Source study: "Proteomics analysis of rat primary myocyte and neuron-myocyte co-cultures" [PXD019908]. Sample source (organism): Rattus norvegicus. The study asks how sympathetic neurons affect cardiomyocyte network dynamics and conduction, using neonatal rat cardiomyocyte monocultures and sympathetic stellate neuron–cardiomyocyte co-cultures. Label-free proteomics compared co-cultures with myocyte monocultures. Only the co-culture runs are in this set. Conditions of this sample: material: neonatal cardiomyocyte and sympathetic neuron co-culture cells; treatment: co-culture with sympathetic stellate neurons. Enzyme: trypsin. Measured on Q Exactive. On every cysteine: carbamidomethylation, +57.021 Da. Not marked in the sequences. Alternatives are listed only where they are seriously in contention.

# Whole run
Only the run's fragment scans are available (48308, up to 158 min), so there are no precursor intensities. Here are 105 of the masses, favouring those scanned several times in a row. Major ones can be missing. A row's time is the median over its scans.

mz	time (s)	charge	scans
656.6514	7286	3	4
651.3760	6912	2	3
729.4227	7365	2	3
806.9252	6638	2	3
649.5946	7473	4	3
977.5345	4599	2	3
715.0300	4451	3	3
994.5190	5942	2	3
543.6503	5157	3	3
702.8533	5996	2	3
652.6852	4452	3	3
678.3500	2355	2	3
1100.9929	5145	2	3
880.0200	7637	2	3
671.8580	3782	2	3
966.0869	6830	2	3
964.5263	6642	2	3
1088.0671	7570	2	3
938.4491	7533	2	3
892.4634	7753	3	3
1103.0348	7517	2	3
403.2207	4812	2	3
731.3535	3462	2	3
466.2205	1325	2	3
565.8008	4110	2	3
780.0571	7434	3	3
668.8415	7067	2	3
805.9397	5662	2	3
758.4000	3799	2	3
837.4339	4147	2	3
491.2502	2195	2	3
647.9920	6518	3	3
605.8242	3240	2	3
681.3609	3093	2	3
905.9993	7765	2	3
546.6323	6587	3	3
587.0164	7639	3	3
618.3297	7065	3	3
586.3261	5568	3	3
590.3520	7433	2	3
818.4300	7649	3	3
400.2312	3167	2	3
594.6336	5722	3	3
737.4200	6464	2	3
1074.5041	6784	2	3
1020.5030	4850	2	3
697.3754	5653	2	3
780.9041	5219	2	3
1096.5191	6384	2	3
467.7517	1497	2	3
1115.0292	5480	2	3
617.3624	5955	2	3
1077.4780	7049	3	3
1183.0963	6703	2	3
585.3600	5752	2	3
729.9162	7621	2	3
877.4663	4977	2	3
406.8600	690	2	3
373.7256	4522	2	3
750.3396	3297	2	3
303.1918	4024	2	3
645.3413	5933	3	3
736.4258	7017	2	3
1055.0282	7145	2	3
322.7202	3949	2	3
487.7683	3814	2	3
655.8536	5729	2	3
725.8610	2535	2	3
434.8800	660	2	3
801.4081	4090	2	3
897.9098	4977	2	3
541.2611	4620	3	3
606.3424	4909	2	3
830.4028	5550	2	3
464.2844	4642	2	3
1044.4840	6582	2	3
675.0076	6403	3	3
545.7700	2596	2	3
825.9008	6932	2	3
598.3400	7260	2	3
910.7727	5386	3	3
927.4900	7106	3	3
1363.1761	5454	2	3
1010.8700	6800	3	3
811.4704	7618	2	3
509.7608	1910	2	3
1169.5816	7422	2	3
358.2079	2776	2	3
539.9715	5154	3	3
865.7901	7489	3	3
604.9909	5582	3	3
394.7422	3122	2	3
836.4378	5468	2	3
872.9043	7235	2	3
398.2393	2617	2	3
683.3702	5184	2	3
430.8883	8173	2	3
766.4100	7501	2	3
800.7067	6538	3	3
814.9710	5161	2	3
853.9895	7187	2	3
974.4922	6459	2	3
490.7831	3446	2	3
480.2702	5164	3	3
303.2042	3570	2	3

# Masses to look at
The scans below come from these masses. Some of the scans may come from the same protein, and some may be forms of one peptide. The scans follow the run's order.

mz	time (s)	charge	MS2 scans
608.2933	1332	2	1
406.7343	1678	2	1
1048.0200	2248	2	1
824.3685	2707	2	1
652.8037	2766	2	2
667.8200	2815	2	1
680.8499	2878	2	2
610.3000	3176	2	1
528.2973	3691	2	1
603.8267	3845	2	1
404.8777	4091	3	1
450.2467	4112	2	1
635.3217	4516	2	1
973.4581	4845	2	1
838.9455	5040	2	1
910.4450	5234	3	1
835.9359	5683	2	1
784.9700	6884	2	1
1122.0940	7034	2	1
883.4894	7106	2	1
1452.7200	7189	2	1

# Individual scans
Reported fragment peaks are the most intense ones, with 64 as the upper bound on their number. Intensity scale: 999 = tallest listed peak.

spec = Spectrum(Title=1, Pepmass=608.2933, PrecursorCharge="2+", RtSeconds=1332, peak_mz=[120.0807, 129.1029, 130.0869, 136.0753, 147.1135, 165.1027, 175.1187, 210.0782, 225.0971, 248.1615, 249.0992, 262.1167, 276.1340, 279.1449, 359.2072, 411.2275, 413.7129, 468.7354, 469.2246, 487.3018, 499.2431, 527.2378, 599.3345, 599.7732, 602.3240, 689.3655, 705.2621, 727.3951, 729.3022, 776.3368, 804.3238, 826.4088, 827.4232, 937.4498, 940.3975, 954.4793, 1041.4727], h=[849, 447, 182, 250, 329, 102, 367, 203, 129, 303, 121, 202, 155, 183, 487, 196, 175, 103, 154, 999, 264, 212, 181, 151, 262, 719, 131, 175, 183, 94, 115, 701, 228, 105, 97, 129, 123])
Candidates:
1) GGFQHSDKPSR (firm, 99%)
Protein: Synaptopodin (Synpo, Q9Z327)
Fragment annotation: 175.1187 (y1); 359.2072 (y3); 487.3018 (y4); 602.3240 (y5); 689.3655 (y6); 826.4088 (y7); 413.7129 (y7 2+); 954.4793 (y8); 262.1167 (b3); 527.2378 (b5); 729.3022 (b7); 1041.4727 (b10); 937.4498 (y8-NH3); 468.7354 (y8-H2O 2+); 469.2246 (y8-NH3 2+); 499.2431 (a5); 599.7732 (prec-NH3 2+); 225.0971 (internal HS); 276.1340 (internal FQ); 120.0807 (imm F)

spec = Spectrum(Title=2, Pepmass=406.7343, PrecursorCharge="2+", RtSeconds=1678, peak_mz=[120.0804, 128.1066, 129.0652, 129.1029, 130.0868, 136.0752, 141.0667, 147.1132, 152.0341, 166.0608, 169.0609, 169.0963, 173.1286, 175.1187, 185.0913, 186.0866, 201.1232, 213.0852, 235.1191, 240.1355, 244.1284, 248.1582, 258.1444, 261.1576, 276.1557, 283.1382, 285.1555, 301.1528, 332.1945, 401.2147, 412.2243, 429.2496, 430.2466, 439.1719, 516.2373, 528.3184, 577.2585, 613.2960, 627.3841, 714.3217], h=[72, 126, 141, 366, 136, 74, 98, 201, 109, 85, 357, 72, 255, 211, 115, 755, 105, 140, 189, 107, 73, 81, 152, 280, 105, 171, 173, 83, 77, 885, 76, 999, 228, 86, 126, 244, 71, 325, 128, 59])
Candidates:
1) GQVVPANK (firm, 99%)
Protein: Synaptopodin (Synpo, Q9Z327)
Fragment annotation: 147.1132 (y1); 261.1576 (y2); 332.1945 (y3); 429.2496 (y4); 528.3184 (y5); 627.3841 (y6); 186.0866 (b2); 285.1555 (b3); 129.1029 (y1-H2O); 130.0868 (y1-NH3); 244.1284 (y2-NH3); 412.2243 (y4-NH3); 169.0609 (b2-NH3); 169.0963 (internal PA)

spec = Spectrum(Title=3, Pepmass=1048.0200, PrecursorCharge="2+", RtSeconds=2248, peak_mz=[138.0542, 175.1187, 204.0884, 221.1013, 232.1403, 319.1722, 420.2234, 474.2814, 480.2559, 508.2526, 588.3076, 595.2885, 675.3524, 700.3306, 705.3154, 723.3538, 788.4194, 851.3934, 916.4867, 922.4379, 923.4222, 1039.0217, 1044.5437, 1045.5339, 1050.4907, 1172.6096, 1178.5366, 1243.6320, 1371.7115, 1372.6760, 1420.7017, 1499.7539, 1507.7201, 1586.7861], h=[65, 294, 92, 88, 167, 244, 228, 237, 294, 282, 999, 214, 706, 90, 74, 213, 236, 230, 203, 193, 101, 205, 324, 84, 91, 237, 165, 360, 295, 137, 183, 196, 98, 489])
Candidates:
1) LEQHSQQAQQQLSPATSGR picked at isotope +1 (firm, 99%)
Protein: Torsin-1A-interacting protein 1 (Tor1aip1, Q5PQX1)
Fragment annotation: 175.1187 (y1); 232.1403 (y2); 319.1722 (y3); 420.2234 (y4); 588.3076 (y6); 675.3524 (y7); 788.4194 (y8); 916.4867 (y9); 1044.5437 (y10); 1172.6096 (y11); 1243.6320 (y12); 1371.7115 (y13); 1499.7539 (y14); 1586.7861 (y15); 508.2526 (b4); 595.2885 (b5); 723.3538 (b6); 851.3934 (b7); 922.4379 (b8); 1050.4907 (b9); 1178.5366 (b10); 923.4222 (b17-NH3 2+); 480.2559 (a4); 1039.0217 (prec-NH3 2+)

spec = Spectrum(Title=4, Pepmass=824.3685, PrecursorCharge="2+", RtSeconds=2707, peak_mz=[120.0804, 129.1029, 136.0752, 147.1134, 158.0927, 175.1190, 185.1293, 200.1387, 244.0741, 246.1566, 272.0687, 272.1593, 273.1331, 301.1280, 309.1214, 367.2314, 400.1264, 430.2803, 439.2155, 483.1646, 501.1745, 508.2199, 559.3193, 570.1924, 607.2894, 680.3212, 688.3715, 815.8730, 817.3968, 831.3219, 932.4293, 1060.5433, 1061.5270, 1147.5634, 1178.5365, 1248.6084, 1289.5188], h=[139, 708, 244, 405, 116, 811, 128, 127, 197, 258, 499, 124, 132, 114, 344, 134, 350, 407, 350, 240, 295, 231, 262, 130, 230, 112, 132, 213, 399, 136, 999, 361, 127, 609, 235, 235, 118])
Candidates:
1) (pyro)-QCQTSKDEEEALAR (firm, 99%)
Protein: CWF19-like protein 1 (Cwf19l1, A6JHE9)
Fragment annotation: 175.1190 (y1); 246.1566 (y2); 430.2803 (y4); 559.3193 (y5); 688.3715 (y6); 817.3968 (y7); 932.4293 (y8); 1060.5433 (y9); 1147.5634 (y10); 1248.6084 (y11); 272.0687 (b2); 400.1264 (b3); 501.1745 (b4); 831.3219 (b7); 1289.5188 (b11); 158.0927 (y1-NH3); 680.3212 (y12-NH3 2+); 483.1646 (b4-H2O); 570.1924 (b5-H2O); 244.0741 (a2); 185.1293 (internal AL)

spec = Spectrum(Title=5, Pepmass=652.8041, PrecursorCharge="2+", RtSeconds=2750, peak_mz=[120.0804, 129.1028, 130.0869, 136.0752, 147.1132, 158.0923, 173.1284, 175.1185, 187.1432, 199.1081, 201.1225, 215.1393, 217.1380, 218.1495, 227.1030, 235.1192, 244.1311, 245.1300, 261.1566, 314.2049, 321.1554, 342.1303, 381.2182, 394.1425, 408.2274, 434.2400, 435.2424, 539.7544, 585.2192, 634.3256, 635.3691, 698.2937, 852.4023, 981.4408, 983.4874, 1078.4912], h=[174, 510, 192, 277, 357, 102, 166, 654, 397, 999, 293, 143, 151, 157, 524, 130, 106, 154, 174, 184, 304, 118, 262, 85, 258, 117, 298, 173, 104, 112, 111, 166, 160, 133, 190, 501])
Candidates:
1) PEPEDENLYAK (firm, 99%)
Protein: NADH dehydrogenase [ubiquinone] 1 beta subcomplex subunit 11, mitochondrial (Ndufb11, A6JZT7)
Fragment annotation: 147.1132 (y1); 218.1495 (y2); 381.2182 (y3); 852.4023 (y7); 981.4408 (y8); 1078.4912 (y9); 539.7544 (y9 2+); 227.1030 (b2); 129.1028 (y1-H2O); 130.0869 (y1-NH3); 201.1225 (y2-NH3); 199.1081 (a2); 342.1303 (internal PED); 698.2937 (internal PEDENL); 136.0752 (imm Y)

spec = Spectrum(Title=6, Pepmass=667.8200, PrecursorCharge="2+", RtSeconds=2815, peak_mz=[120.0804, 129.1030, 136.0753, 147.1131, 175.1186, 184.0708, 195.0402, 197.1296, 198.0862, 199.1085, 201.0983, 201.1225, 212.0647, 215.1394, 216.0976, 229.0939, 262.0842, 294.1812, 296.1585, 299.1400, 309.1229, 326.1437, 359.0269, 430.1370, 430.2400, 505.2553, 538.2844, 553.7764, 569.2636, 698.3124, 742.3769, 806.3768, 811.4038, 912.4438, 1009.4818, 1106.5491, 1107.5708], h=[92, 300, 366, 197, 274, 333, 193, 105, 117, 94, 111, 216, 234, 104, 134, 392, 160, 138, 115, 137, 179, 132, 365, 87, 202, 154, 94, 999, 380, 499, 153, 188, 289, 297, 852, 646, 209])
Candidates:
1) NNPPTLEGSYSR (firm, 99%)
Protein: Serine/threonine-protein kinase 24 (Stk24, B0LT89)
Fragment annotation: 175.1186 (y1); 569.2636 (y5); 698.3124 (y6); 811.4038 (y7); 912.4438 (y8); 1009.4818 (y9); 505.2553 (y9 2+); 1106.5491 (y10); 553.7764 (y10 2+); 229.0939 (b2); 326.1437 (b3); 212.0647 (b2-NH3); 309.1229 (b3-NH3); 806.3768 (b8-NH3); 201.0983 (a2); 197.1296 (internal TL-H2O); 199.1085 (internal PT); 215.1394 (internal TL); 296.1585 (internal PPT); 538.2844 (internal PPTLE); 136.0753 (imm Y)

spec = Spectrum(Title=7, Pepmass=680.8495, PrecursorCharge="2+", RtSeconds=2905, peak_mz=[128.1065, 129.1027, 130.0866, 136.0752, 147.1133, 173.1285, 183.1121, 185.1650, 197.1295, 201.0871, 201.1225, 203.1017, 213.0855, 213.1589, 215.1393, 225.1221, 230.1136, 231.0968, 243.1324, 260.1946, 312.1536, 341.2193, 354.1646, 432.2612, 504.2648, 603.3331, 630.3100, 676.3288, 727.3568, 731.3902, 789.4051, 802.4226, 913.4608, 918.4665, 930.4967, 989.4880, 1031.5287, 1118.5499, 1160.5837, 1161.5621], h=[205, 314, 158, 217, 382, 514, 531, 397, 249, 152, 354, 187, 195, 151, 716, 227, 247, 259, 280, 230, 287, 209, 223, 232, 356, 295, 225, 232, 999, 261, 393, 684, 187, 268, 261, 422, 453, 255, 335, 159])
Candidates:
1) VTETQAQVDELK (firm, 99%)
Protein: Vesicle-associated membrane protein 7 (Vamp7, Q9JHW5)
Fragment annotation: 147.1133 (y1); 260.1946 (y2); 504.2648 (y4); 603.3331 (y5); 731.3902 (y6); 802.4226 (y7); 930.4967 (y8); 1031.5287 (y9); 1160.5837 (y10); 201.1225 (b2); 630.3100 (b6); 129.1027 (y1-H2O); 130.0866 (y1-NH3); 913.4608 (y8-NH3); 183.1121 (b2-H2O); 312.1536 (b3-H2O); 173.1285 (a2); 203.1017 (internal TE-CO); 213.0855 (internal TE-H2O); 215.1393 (internal EL-CO); 225.1221 (internal EL-H2O); 230.1136 (internal TQ); 231.0968 (internal TE); 243.1324 (internal EL)

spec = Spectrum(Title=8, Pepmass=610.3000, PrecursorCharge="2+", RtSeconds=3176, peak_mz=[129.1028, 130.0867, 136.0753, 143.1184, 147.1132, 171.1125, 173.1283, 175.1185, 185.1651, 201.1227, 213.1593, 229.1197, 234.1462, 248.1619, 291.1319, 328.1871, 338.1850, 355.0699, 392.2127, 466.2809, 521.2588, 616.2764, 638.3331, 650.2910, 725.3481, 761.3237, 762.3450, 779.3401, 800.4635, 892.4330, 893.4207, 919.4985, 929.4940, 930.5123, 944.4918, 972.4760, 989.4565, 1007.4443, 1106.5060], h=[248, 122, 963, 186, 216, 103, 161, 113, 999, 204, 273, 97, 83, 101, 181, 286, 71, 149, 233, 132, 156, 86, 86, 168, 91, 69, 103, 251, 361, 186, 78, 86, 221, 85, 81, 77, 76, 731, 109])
Candidates:
1) LVDLEEEGTSK (good, 90%)
Protein: Synaptopodin (Synpo, Q9Z327)
Fragment annotation: 147.1132 (y1); 234.1462 (y2); 392.2127 (y4); 521.2588 (y5); 650.2910 (y6); 779.3401 (y7); 892.4330 (y8); 1007.4443 (y9); 1106.5060 (y10); 213.1593 (b2); 328.1871 (b3); 129.1028 (y1-H2O); 130.0867 (y1-NH3); 761.3237 (y7-H2O); 989.4565 (y9-H2O); 185.1651 (a2); 201.1227 (internal DL-CO); 229.1197 (internal DL)

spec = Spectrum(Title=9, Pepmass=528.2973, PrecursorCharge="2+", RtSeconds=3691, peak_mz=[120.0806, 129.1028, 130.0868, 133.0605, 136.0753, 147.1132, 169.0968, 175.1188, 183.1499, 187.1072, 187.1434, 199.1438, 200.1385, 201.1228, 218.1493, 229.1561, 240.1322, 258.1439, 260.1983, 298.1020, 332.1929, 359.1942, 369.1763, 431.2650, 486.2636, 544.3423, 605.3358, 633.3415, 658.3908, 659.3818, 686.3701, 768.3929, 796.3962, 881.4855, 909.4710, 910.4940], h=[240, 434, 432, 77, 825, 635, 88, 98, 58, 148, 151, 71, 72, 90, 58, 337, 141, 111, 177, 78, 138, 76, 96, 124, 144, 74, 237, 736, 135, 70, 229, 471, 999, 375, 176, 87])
Candidates:
1) RLESFYIK (good, 90%)
Protein: Beta-hexosaminidase subunit beta (Hexb, Q6AXR4)
Fragment annotation: 147.1132 (y1); 260.1983 (y2); 486.2636 (b4); 633.3415 (b5); 796.3962 (b6); 909.4710 (b7); 129.1028 (y1-H2O); 130.0868 (y1-NH3); 768.3929 (y6-H2O); 881.4855 (y7-H2O); 120.0806 (imm F); 136.0753 (imm Y)

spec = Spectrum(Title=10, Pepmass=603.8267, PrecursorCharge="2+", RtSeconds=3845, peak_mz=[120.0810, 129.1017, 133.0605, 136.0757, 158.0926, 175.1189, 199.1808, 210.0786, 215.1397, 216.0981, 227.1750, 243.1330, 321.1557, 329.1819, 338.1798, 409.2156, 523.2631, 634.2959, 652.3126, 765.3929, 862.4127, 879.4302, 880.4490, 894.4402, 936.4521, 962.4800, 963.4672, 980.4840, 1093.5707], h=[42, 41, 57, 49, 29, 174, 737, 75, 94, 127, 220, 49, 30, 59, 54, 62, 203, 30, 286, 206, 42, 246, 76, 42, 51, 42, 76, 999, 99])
Candidates:
1) IITNLENAYR (firm, 99%)
Protein: Beta-hexosaminidase subunit beta (Hexb, Q6AXR4)
Fragment annotation: 175.1189 (y1); 338.1798 (y2); 409.2156 (y3); 523.2631 (y4); 652.3126 (y5); 765.3929 (y6); 879.4302 (y7); 980.4840 (y8); 1093.5707 (y9); 227.1750 (b2); 158.0926 (y1-NH3); 321.1557 (y2-NH3); 634.2959 (y5-H2O); 862.4127 (y7-NH3); 962.4800 (y8-H2O); 963.4672 (y8-NH3); 199.1808 (a2); 215.1397 (internal IT); 216.0981 (internal TN); 243.1330 (internal LE); 329.1819 (internal ITN); 136.0757 (imm Y)

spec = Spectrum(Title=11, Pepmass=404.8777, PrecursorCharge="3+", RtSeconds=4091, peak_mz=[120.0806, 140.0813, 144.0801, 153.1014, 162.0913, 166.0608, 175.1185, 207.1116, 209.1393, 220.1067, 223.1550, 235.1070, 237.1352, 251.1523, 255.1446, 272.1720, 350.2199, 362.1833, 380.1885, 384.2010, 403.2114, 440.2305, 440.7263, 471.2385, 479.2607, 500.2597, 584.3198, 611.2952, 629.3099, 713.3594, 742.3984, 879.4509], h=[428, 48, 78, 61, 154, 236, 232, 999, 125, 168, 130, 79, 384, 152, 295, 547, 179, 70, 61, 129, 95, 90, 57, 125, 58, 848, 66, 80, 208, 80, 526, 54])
Candidates:
1) VHIHPETSHR (firm, 98%)
Protein: Regulator of telomere elongation helicase 1 (Rtel1, Q5RJZ1)
Fragment annotation: 175.1185 (y1); 500.2597 (y4); 629.3099 (y5); 237.1352 (b2); 350.2199 (b3); 584.3198 (b5); 713.3594 (b6); 611.2952 (y5-H2O); 209.1393 (a2)

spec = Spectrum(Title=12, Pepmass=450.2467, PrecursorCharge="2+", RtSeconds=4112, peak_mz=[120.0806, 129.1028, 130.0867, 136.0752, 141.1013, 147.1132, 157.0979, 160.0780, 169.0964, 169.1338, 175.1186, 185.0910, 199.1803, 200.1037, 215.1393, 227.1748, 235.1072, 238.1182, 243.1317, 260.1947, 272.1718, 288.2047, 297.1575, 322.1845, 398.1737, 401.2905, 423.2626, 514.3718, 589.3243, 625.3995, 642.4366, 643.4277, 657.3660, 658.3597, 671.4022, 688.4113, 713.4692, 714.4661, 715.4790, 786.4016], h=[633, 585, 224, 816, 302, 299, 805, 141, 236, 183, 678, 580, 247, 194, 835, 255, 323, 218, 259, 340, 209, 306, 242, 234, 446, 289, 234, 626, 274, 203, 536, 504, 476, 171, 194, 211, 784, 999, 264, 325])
Candidates:
1) LESFYIK (firm, 99%)
Protein: Beta-hexosaminidase subunit beta (Hexb, Q6AXR4)
Fragment annotation: 147.1132 (y1); 260.1947 (y2); 423.2626 (y3); 657.3660 (y5); 786.4016 (y6); 243.1317 (b2); 129.1028 (y1-H2O); 130.0867 (y1-NH3); 215.1393 (a2); 398.1737 (internal SFY); 120.0806 (imm F); 136.0752 (imm Y)

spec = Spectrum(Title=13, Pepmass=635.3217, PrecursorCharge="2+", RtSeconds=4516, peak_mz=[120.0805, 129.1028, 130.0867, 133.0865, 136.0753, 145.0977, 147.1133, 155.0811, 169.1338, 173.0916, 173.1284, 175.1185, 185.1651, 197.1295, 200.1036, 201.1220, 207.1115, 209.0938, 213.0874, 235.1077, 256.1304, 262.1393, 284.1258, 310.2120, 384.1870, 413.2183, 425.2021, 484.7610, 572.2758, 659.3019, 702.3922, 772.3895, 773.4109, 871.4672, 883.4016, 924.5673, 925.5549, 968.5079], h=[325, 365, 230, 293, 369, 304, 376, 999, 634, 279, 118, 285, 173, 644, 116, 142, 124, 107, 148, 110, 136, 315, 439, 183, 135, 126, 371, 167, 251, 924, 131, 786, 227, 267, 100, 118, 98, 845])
Candidates:
1) ATEPVISFYDK (firm, 99%)
Protein: Adenylate kinase isoenzyme 1 (Ak1, P39069)
Fragment annotation: 147.1133 (y1); 262.1393 (y2); 425.2021 (y3); 572.2758 (y4); 659.3019 (y5); 772.3895 (y6); 871.4672 (y7); 968.5079 (y8); 484.7610 (y8 2+); 173.0916 (b2); 129.1028 (y1-H2O); 130.0867 (y1-NH3); 155.0811 (b2-H2O); 284.1258 (b3-H2O); 145.0977 (a2); 169.1338 (internal PV-CO); 173.1284 (internal IS-CO); 197.1295 (internal PV); 201.1220 (internal IS); 207.1115 (internal SF-CO); 235.1077 (internal SF); 310.2120 (internal PVI); 120.0805 (imm F); 136.0753 (imm Y)

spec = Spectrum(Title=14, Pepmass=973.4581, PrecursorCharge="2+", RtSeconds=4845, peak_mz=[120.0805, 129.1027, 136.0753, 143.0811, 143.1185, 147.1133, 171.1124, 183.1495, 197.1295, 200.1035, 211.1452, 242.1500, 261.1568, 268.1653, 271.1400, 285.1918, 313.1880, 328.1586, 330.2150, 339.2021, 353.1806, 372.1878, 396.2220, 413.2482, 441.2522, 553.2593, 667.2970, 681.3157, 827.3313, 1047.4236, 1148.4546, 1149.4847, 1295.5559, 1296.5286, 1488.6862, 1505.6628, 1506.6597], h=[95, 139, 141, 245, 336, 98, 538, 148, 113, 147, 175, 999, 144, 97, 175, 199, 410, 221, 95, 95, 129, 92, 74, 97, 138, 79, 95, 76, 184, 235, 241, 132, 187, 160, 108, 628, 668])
Candidates:
1) GIAAQPLFTGYCNYENK (firm, 99%)
Protein: Beta-hexosaminidase subunit beta (Hexb, Q6AXR4)
Fragment annotation: 147.1133 (y1); 261.1568 (y2); 553.2593 (y4); 667.2970 (y5); 827.3313 (y6); 1047.4236 (y8); 1148.4546 (y9); 1295.5559 (y10); 1505.6628 (y12); 171.1124 (b2); 242.1500 (b3); 313.1880 (b4); 441.2522 (b5); 129.1027 (y1-H2O); 372.1878 (y3-H2O); 143.1185 (a2); 285.1918 (a4); 413.2482 (a5); 143.0811 (internal AA); 183.1495 (internal PL-CO); 200.1035 (internal AQ); 211.1452 (internal PL); 271.1400 (internal AAQ); 339.2021 (internal QPL); 120.0805 (imm F); 136.0753 (imm Y); 1506.6597 (y12 isotope)

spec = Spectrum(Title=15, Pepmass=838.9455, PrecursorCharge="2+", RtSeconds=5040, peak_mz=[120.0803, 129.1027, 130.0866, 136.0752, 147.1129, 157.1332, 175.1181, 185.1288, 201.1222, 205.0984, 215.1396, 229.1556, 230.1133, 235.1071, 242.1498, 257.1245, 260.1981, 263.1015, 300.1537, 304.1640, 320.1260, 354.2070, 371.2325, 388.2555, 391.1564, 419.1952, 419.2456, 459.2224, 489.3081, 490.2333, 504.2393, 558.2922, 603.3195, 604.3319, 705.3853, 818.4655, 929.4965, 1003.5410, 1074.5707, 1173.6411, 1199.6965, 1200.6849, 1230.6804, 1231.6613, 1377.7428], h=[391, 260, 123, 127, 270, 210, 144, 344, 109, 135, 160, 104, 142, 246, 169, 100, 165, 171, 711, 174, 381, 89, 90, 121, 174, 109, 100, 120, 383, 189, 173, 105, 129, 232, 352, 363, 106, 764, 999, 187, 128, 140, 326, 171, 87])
Candidates:
1) LADFGVAGQLTDTQIK (firm, 99%)
Protein: Serine/threonine-protein kinase 24 (Stk24, B0LT89)
Fragment annotation: 147.1129 (y1); 260.1981 (y2); 388.2555 (y3); 489.3081 (y4); 604.3319 (y5); 705.3853 (y6); 818.4655 (y7); 1003.5410 (y9); 1074.5707 (y10); 1173.6411 (y11); 1230.6804 (y12); 1377.7428 (y13); 185.1288 (b2); 300.1537 (b3); 504.2393 (b5); 603.3195 (b6); 129.1027 (y1-H2O); 130.0866 (y1-NH3); 371.2325 (y3-NH3); 929.4965 (y8-NH3); 157.1332 (a2); 205.0984 (internal FG); 215.1396 (internal LT); 230.1133 (internal TQ); 235.1071 (internal DF-CO); 242.1498 (internal QL); 257.1245 (internal AGQ); 263.1015 (internal DF); 304.1640 (internal FGV); 320.1260 (internal DFG); 419.1952 (internal DFGV); 120.0803 (imm F)

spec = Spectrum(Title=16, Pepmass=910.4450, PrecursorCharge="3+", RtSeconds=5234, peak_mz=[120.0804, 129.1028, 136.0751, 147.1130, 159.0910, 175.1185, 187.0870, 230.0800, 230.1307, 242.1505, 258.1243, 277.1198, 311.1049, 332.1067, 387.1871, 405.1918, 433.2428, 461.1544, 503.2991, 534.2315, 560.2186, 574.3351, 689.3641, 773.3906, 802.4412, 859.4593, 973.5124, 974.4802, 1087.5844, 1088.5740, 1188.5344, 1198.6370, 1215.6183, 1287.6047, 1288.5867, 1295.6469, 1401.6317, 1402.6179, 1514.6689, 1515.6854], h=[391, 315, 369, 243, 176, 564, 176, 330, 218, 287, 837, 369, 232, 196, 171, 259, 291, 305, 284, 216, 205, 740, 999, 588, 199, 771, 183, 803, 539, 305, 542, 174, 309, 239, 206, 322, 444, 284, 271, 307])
Candidates: not identified

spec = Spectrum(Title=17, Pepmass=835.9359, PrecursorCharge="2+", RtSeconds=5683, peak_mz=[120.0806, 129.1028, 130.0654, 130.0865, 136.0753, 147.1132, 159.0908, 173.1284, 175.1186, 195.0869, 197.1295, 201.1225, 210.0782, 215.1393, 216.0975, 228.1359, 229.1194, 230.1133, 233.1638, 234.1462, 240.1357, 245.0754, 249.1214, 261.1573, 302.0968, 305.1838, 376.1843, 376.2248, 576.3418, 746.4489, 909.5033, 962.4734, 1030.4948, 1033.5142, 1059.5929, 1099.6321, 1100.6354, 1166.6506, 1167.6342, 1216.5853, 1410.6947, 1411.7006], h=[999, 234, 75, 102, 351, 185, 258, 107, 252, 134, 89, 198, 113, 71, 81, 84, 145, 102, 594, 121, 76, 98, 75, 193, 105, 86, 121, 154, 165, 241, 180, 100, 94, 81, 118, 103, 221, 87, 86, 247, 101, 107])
Candidates:
1) FLDEGSLYGLSIAASK (firm, 99%)
Protein: U3 small nucleolar RNA-associated protein 18 homolog (Utp18, A0A8I5ZPJ9)
Fragment annotation: 147.1132 (y1); 234.1462 (y2); 305.1838 (y3); 376.2248 (y4); 576.3418 (y6); 746.4489 (y8); 909.5033 (y9); 1166.6506 (y12); 1410.6947 (y14); 261.1573 (b2); 376.1843 (b3); 129.1028 (y1-H2O); 130.0865 (y1-NH3); 233.1638 (a2); 173.1284 (internal SL-CO); 201.1225 (internal SL); 229.1194 (internal LD); 230.1133 (internal AAS); 120.0806 (imm F); 136.0753 (imm Y); 1411.7006 (y14 isotope)

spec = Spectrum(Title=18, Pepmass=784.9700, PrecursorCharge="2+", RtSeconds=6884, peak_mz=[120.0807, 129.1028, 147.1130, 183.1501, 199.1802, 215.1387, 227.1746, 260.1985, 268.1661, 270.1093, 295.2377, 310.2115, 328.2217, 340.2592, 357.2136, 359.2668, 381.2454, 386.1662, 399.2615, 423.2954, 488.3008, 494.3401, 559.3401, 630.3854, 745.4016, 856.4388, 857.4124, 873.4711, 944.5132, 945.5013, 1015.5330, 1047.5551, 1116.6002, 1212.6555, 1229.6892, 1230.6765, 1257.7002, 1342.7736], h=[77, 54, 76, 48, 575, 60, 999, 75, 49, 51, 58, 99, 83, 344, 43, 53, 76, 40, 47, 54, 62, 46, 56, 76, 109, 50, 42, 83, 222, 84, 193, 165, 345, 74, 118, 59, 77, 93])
Candidates:
1) ILLLTAAQDAAEVLK (firm, 99%)
Protein: Torsin-1A-interacting protein 1 (Tor1aip1, Q5PQX1)
Fragment annotation: 147.1130 (y1); 260.1985 (y2); 359.2668 (y3); 488.3008 (y4); 559.3401 (y5); 630.3854 (y6); 745.4016 (y7); 873.4711 (y8); 944.5132 (y9); 1015.5330 (y10); 1116.6002 (y11); 1229.6892 (y12); 1342.7736 (y13); 227.1746 (b2); 340.2592 (b3); 129.1028 (y1-H2O); 856.4388 (y8-NH3); 1212.6555 (y12-NH3); 199.1802 (a2); 215.1387 (internal LT); 310.2115 (internal LLT-H2O); 328.2217 (internal LLT); 357.2136 (internal LTAA); 386.1662 (internal AAQD); 399.2615 (internal LLTA)

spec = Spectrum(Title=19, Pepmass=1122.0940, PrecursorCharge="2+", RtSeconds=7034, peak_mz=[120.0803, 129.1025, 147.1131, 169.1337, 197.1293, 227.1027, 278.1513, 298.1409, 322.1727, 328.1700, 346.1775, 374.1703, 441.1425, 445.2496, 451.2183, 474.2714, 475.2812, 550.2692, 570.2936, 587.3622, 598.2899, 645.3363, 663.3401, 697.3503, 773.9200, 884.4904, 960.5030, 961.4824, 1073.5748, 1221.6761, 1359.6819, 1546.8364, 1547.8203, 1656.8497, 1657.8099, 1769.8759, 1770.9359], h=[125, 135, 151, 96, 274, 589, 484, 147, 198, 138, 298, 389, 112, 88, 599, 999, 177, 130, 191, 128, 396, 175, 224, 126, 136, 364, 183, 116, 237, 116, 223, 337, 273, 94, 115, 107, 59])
Candidates:
1) (pyro)-QLPEFVPLDHSIPAEIPVMK (firm, 99%)
Protein: Mitochondrial ribosomal protein S30 (Mrps30, A0A8I6AUY4)
Fragment annotation: 147.1131 (y1); 278.1513 (y2); 474.2714 (y4); 587.3622 (y5); 884.4904 (y8); 1221.6761 (y11); 1546.8364 (y14); 773.9200 (y14 2+); 322.1727 (b3); 451.2183 (b4); 598.2899 (b5); 697.3503 (b6); 1359.6819 (b12); 1656.8497 (b15); 1769.8759 (b16); 129.1025 (y1-H2O); 197.1293 (a2); 570.2936 (a5); 227.1027 (internal PE); 298.1409 (internal PAE); 328.1700 (internal PVM); 374.1703 (internal PEF); 120.0803 (imm F)

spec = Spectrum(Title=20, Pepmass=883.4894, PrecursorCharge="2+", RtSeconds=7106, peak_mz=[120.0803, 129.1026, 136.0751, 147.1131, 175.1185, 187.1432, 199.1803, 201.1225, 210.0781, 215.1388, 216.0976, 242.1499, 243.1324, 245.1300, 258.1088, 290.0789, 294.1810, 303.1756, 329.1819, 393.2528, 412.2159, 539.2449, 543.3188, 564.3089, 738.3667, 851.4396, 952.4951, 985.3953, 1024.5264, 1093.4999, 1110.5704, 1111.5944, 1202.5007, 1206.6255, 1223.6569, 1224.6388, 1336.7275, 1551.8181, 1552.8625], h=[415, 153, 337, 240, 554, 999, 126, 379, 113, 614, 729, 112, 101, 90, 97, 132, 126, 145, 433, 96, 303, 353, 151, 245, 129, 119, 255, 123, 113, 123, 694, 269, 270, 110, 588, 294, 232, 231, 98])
Candidates:
1) TISQLLSATLTDEVFK (good, 90%)
Protein: Replication protein A 32 kDa subunit (Rpa2, Q63528)
Fragment annotation: 147.1131 (y1); 294.1810 (y2); 393.2528 (y3); 738.3667 (y6); 851.4396 (y7); 952.4951 (y8); 1110.5704 (y10); 1223.6569 (y11); 1336.7275 (y12); 1551.8181 (y14); 215.1388 (b2); 543.3188 (b5); 129.1026 (y1-H2O); 1206.6255 (y11-NH3); 412.2159 (b4-H2O); 187.1432 (a2); 201.1225 (internal IS); 216.0976 (internal SQ); 242.1499 (internal QL); 329.1819 (internal ISQ); 120.0803 (imm F)

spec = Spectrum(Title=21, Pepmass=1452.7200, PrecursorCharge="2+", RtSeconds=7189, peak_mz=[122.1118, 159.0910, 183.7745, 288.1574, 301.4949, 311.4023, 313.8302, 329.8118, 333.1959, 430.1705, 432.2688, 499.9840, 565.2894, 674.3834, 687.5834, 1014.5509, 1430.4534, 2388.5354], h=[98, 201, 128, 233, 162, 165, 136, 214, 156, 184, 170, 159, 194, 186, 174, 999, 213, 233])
Candidates:
1) SSIVWQDVFDDQVELQPGTVVEVWK picked at isotope +1 (tentative, 40%)
2) SSIVWQ(deam)DVFDDQVELQPGTVVEVWK (speculative, 5%)
3) SSIVWQDVFDDQVELQ(deam)PGTVVEVWK (speculative, 5%)
4) SSIVWQDVFDDQ(deam)VELQPGTVVEVWK (speculative, 5%)
5) another sequence or form (tentative, 45%)
The 1 Da shift has two readings: isotope or deamidation.
Protein: Beta-hexosaminidase subunit beta (Hexb, Q6AXR4), if the peptide is right
Fragment annotation under the best match: 333.1959 (y2); 432.2688 (y3); 1014.5509 (y9); 288.1574 (b3); 430.1705 (internal WQD); 159.0910 (imm W)

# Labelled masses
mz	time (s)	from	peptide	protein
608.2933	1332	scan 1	GGFQHSDKPSR	Synpo
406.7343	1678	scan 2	GQVVPANK	Synpo
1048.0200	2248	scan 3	LEQHSQQAQQQLSPATSGR picked at isotope +1	Tor1aip1
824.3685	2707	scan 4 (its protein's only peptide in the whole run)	(pyro)-QCQTSKDEEEALAR	Cwf19l1 (rests on one peptide)
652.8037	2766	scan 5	PEPEDENLYAK	Ndufb11
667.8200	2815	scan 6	NNPPTLEGSYSR	Stk24
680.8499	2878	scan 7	VTETQAQVDELK	Vamp7
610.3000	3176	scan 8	LVDLEEEGTSK	Synpo
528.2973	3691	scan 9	RLESFYIK	Hexb
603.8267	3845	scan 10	IITNLENAYR	Hexb
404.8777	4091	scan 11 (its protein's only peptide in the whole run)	VHIHPETSHR	Rtel1 (rests on one peptide)
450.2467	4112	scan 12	LESFYIK	Hexb
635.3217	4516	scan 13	ATEPVISFYDK	Ak1
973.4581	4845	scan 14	GIAAQPLFTGYCNYENK	Hexb
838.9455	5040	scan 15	LADFGVAGQLTDTQIK	Stk24
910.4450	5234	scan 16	unassigned	-
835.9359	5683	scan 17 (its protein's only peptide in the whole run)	FLDEGSLYGLSIAASK	Utp18 (rests on one peptide)
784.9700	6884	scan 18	ILLLTAAQDAAEVLK	Tor1aip1
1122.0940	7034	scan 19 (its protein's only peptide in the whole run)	(pyro)-QLPEFVPLDHSIPAEIPVMK	Mrps30 (rests on one peptide)
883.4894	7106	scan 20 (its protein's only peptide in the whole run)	TISQLLSATLTDEVFK	Rpa2 (rests on one peptide)
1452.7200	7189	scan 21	SSIVWQDVFDDQVELQPGTVVEVWK picked at isotope +1 (only a guess)	Hexb, if the peptide is right

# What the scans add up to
- Scans 1, 2 and 8: 3 peptides of Synaptopodin (Synpo, Q9Z327). These scans cover residues 52-62, 90-100 and 589-596 of its 931 residues.
- Scans 3 and 18: 2 peptides of Torsin-1A-interacting protein 1 (Tor1aip1, Q5PQX1). These scans cover residues 130-148 and 409-423 of its 583 residues.
- Scans 6 and 15: 2 peptides of Serine/threonine-protein kinase 24 (Stk24, B0LT89). These scans cover residues 160-175 and 234-245 of its 431 residues.
- Scans 9, 10, 12 and 14: 4 peptides of Beta-hexosaminidase subunit beta (Hexb, Q6AXR4). These scans cover residues 360-367, 496-505 and 518-534 of its 537 residues. Scan 21 may belong here too.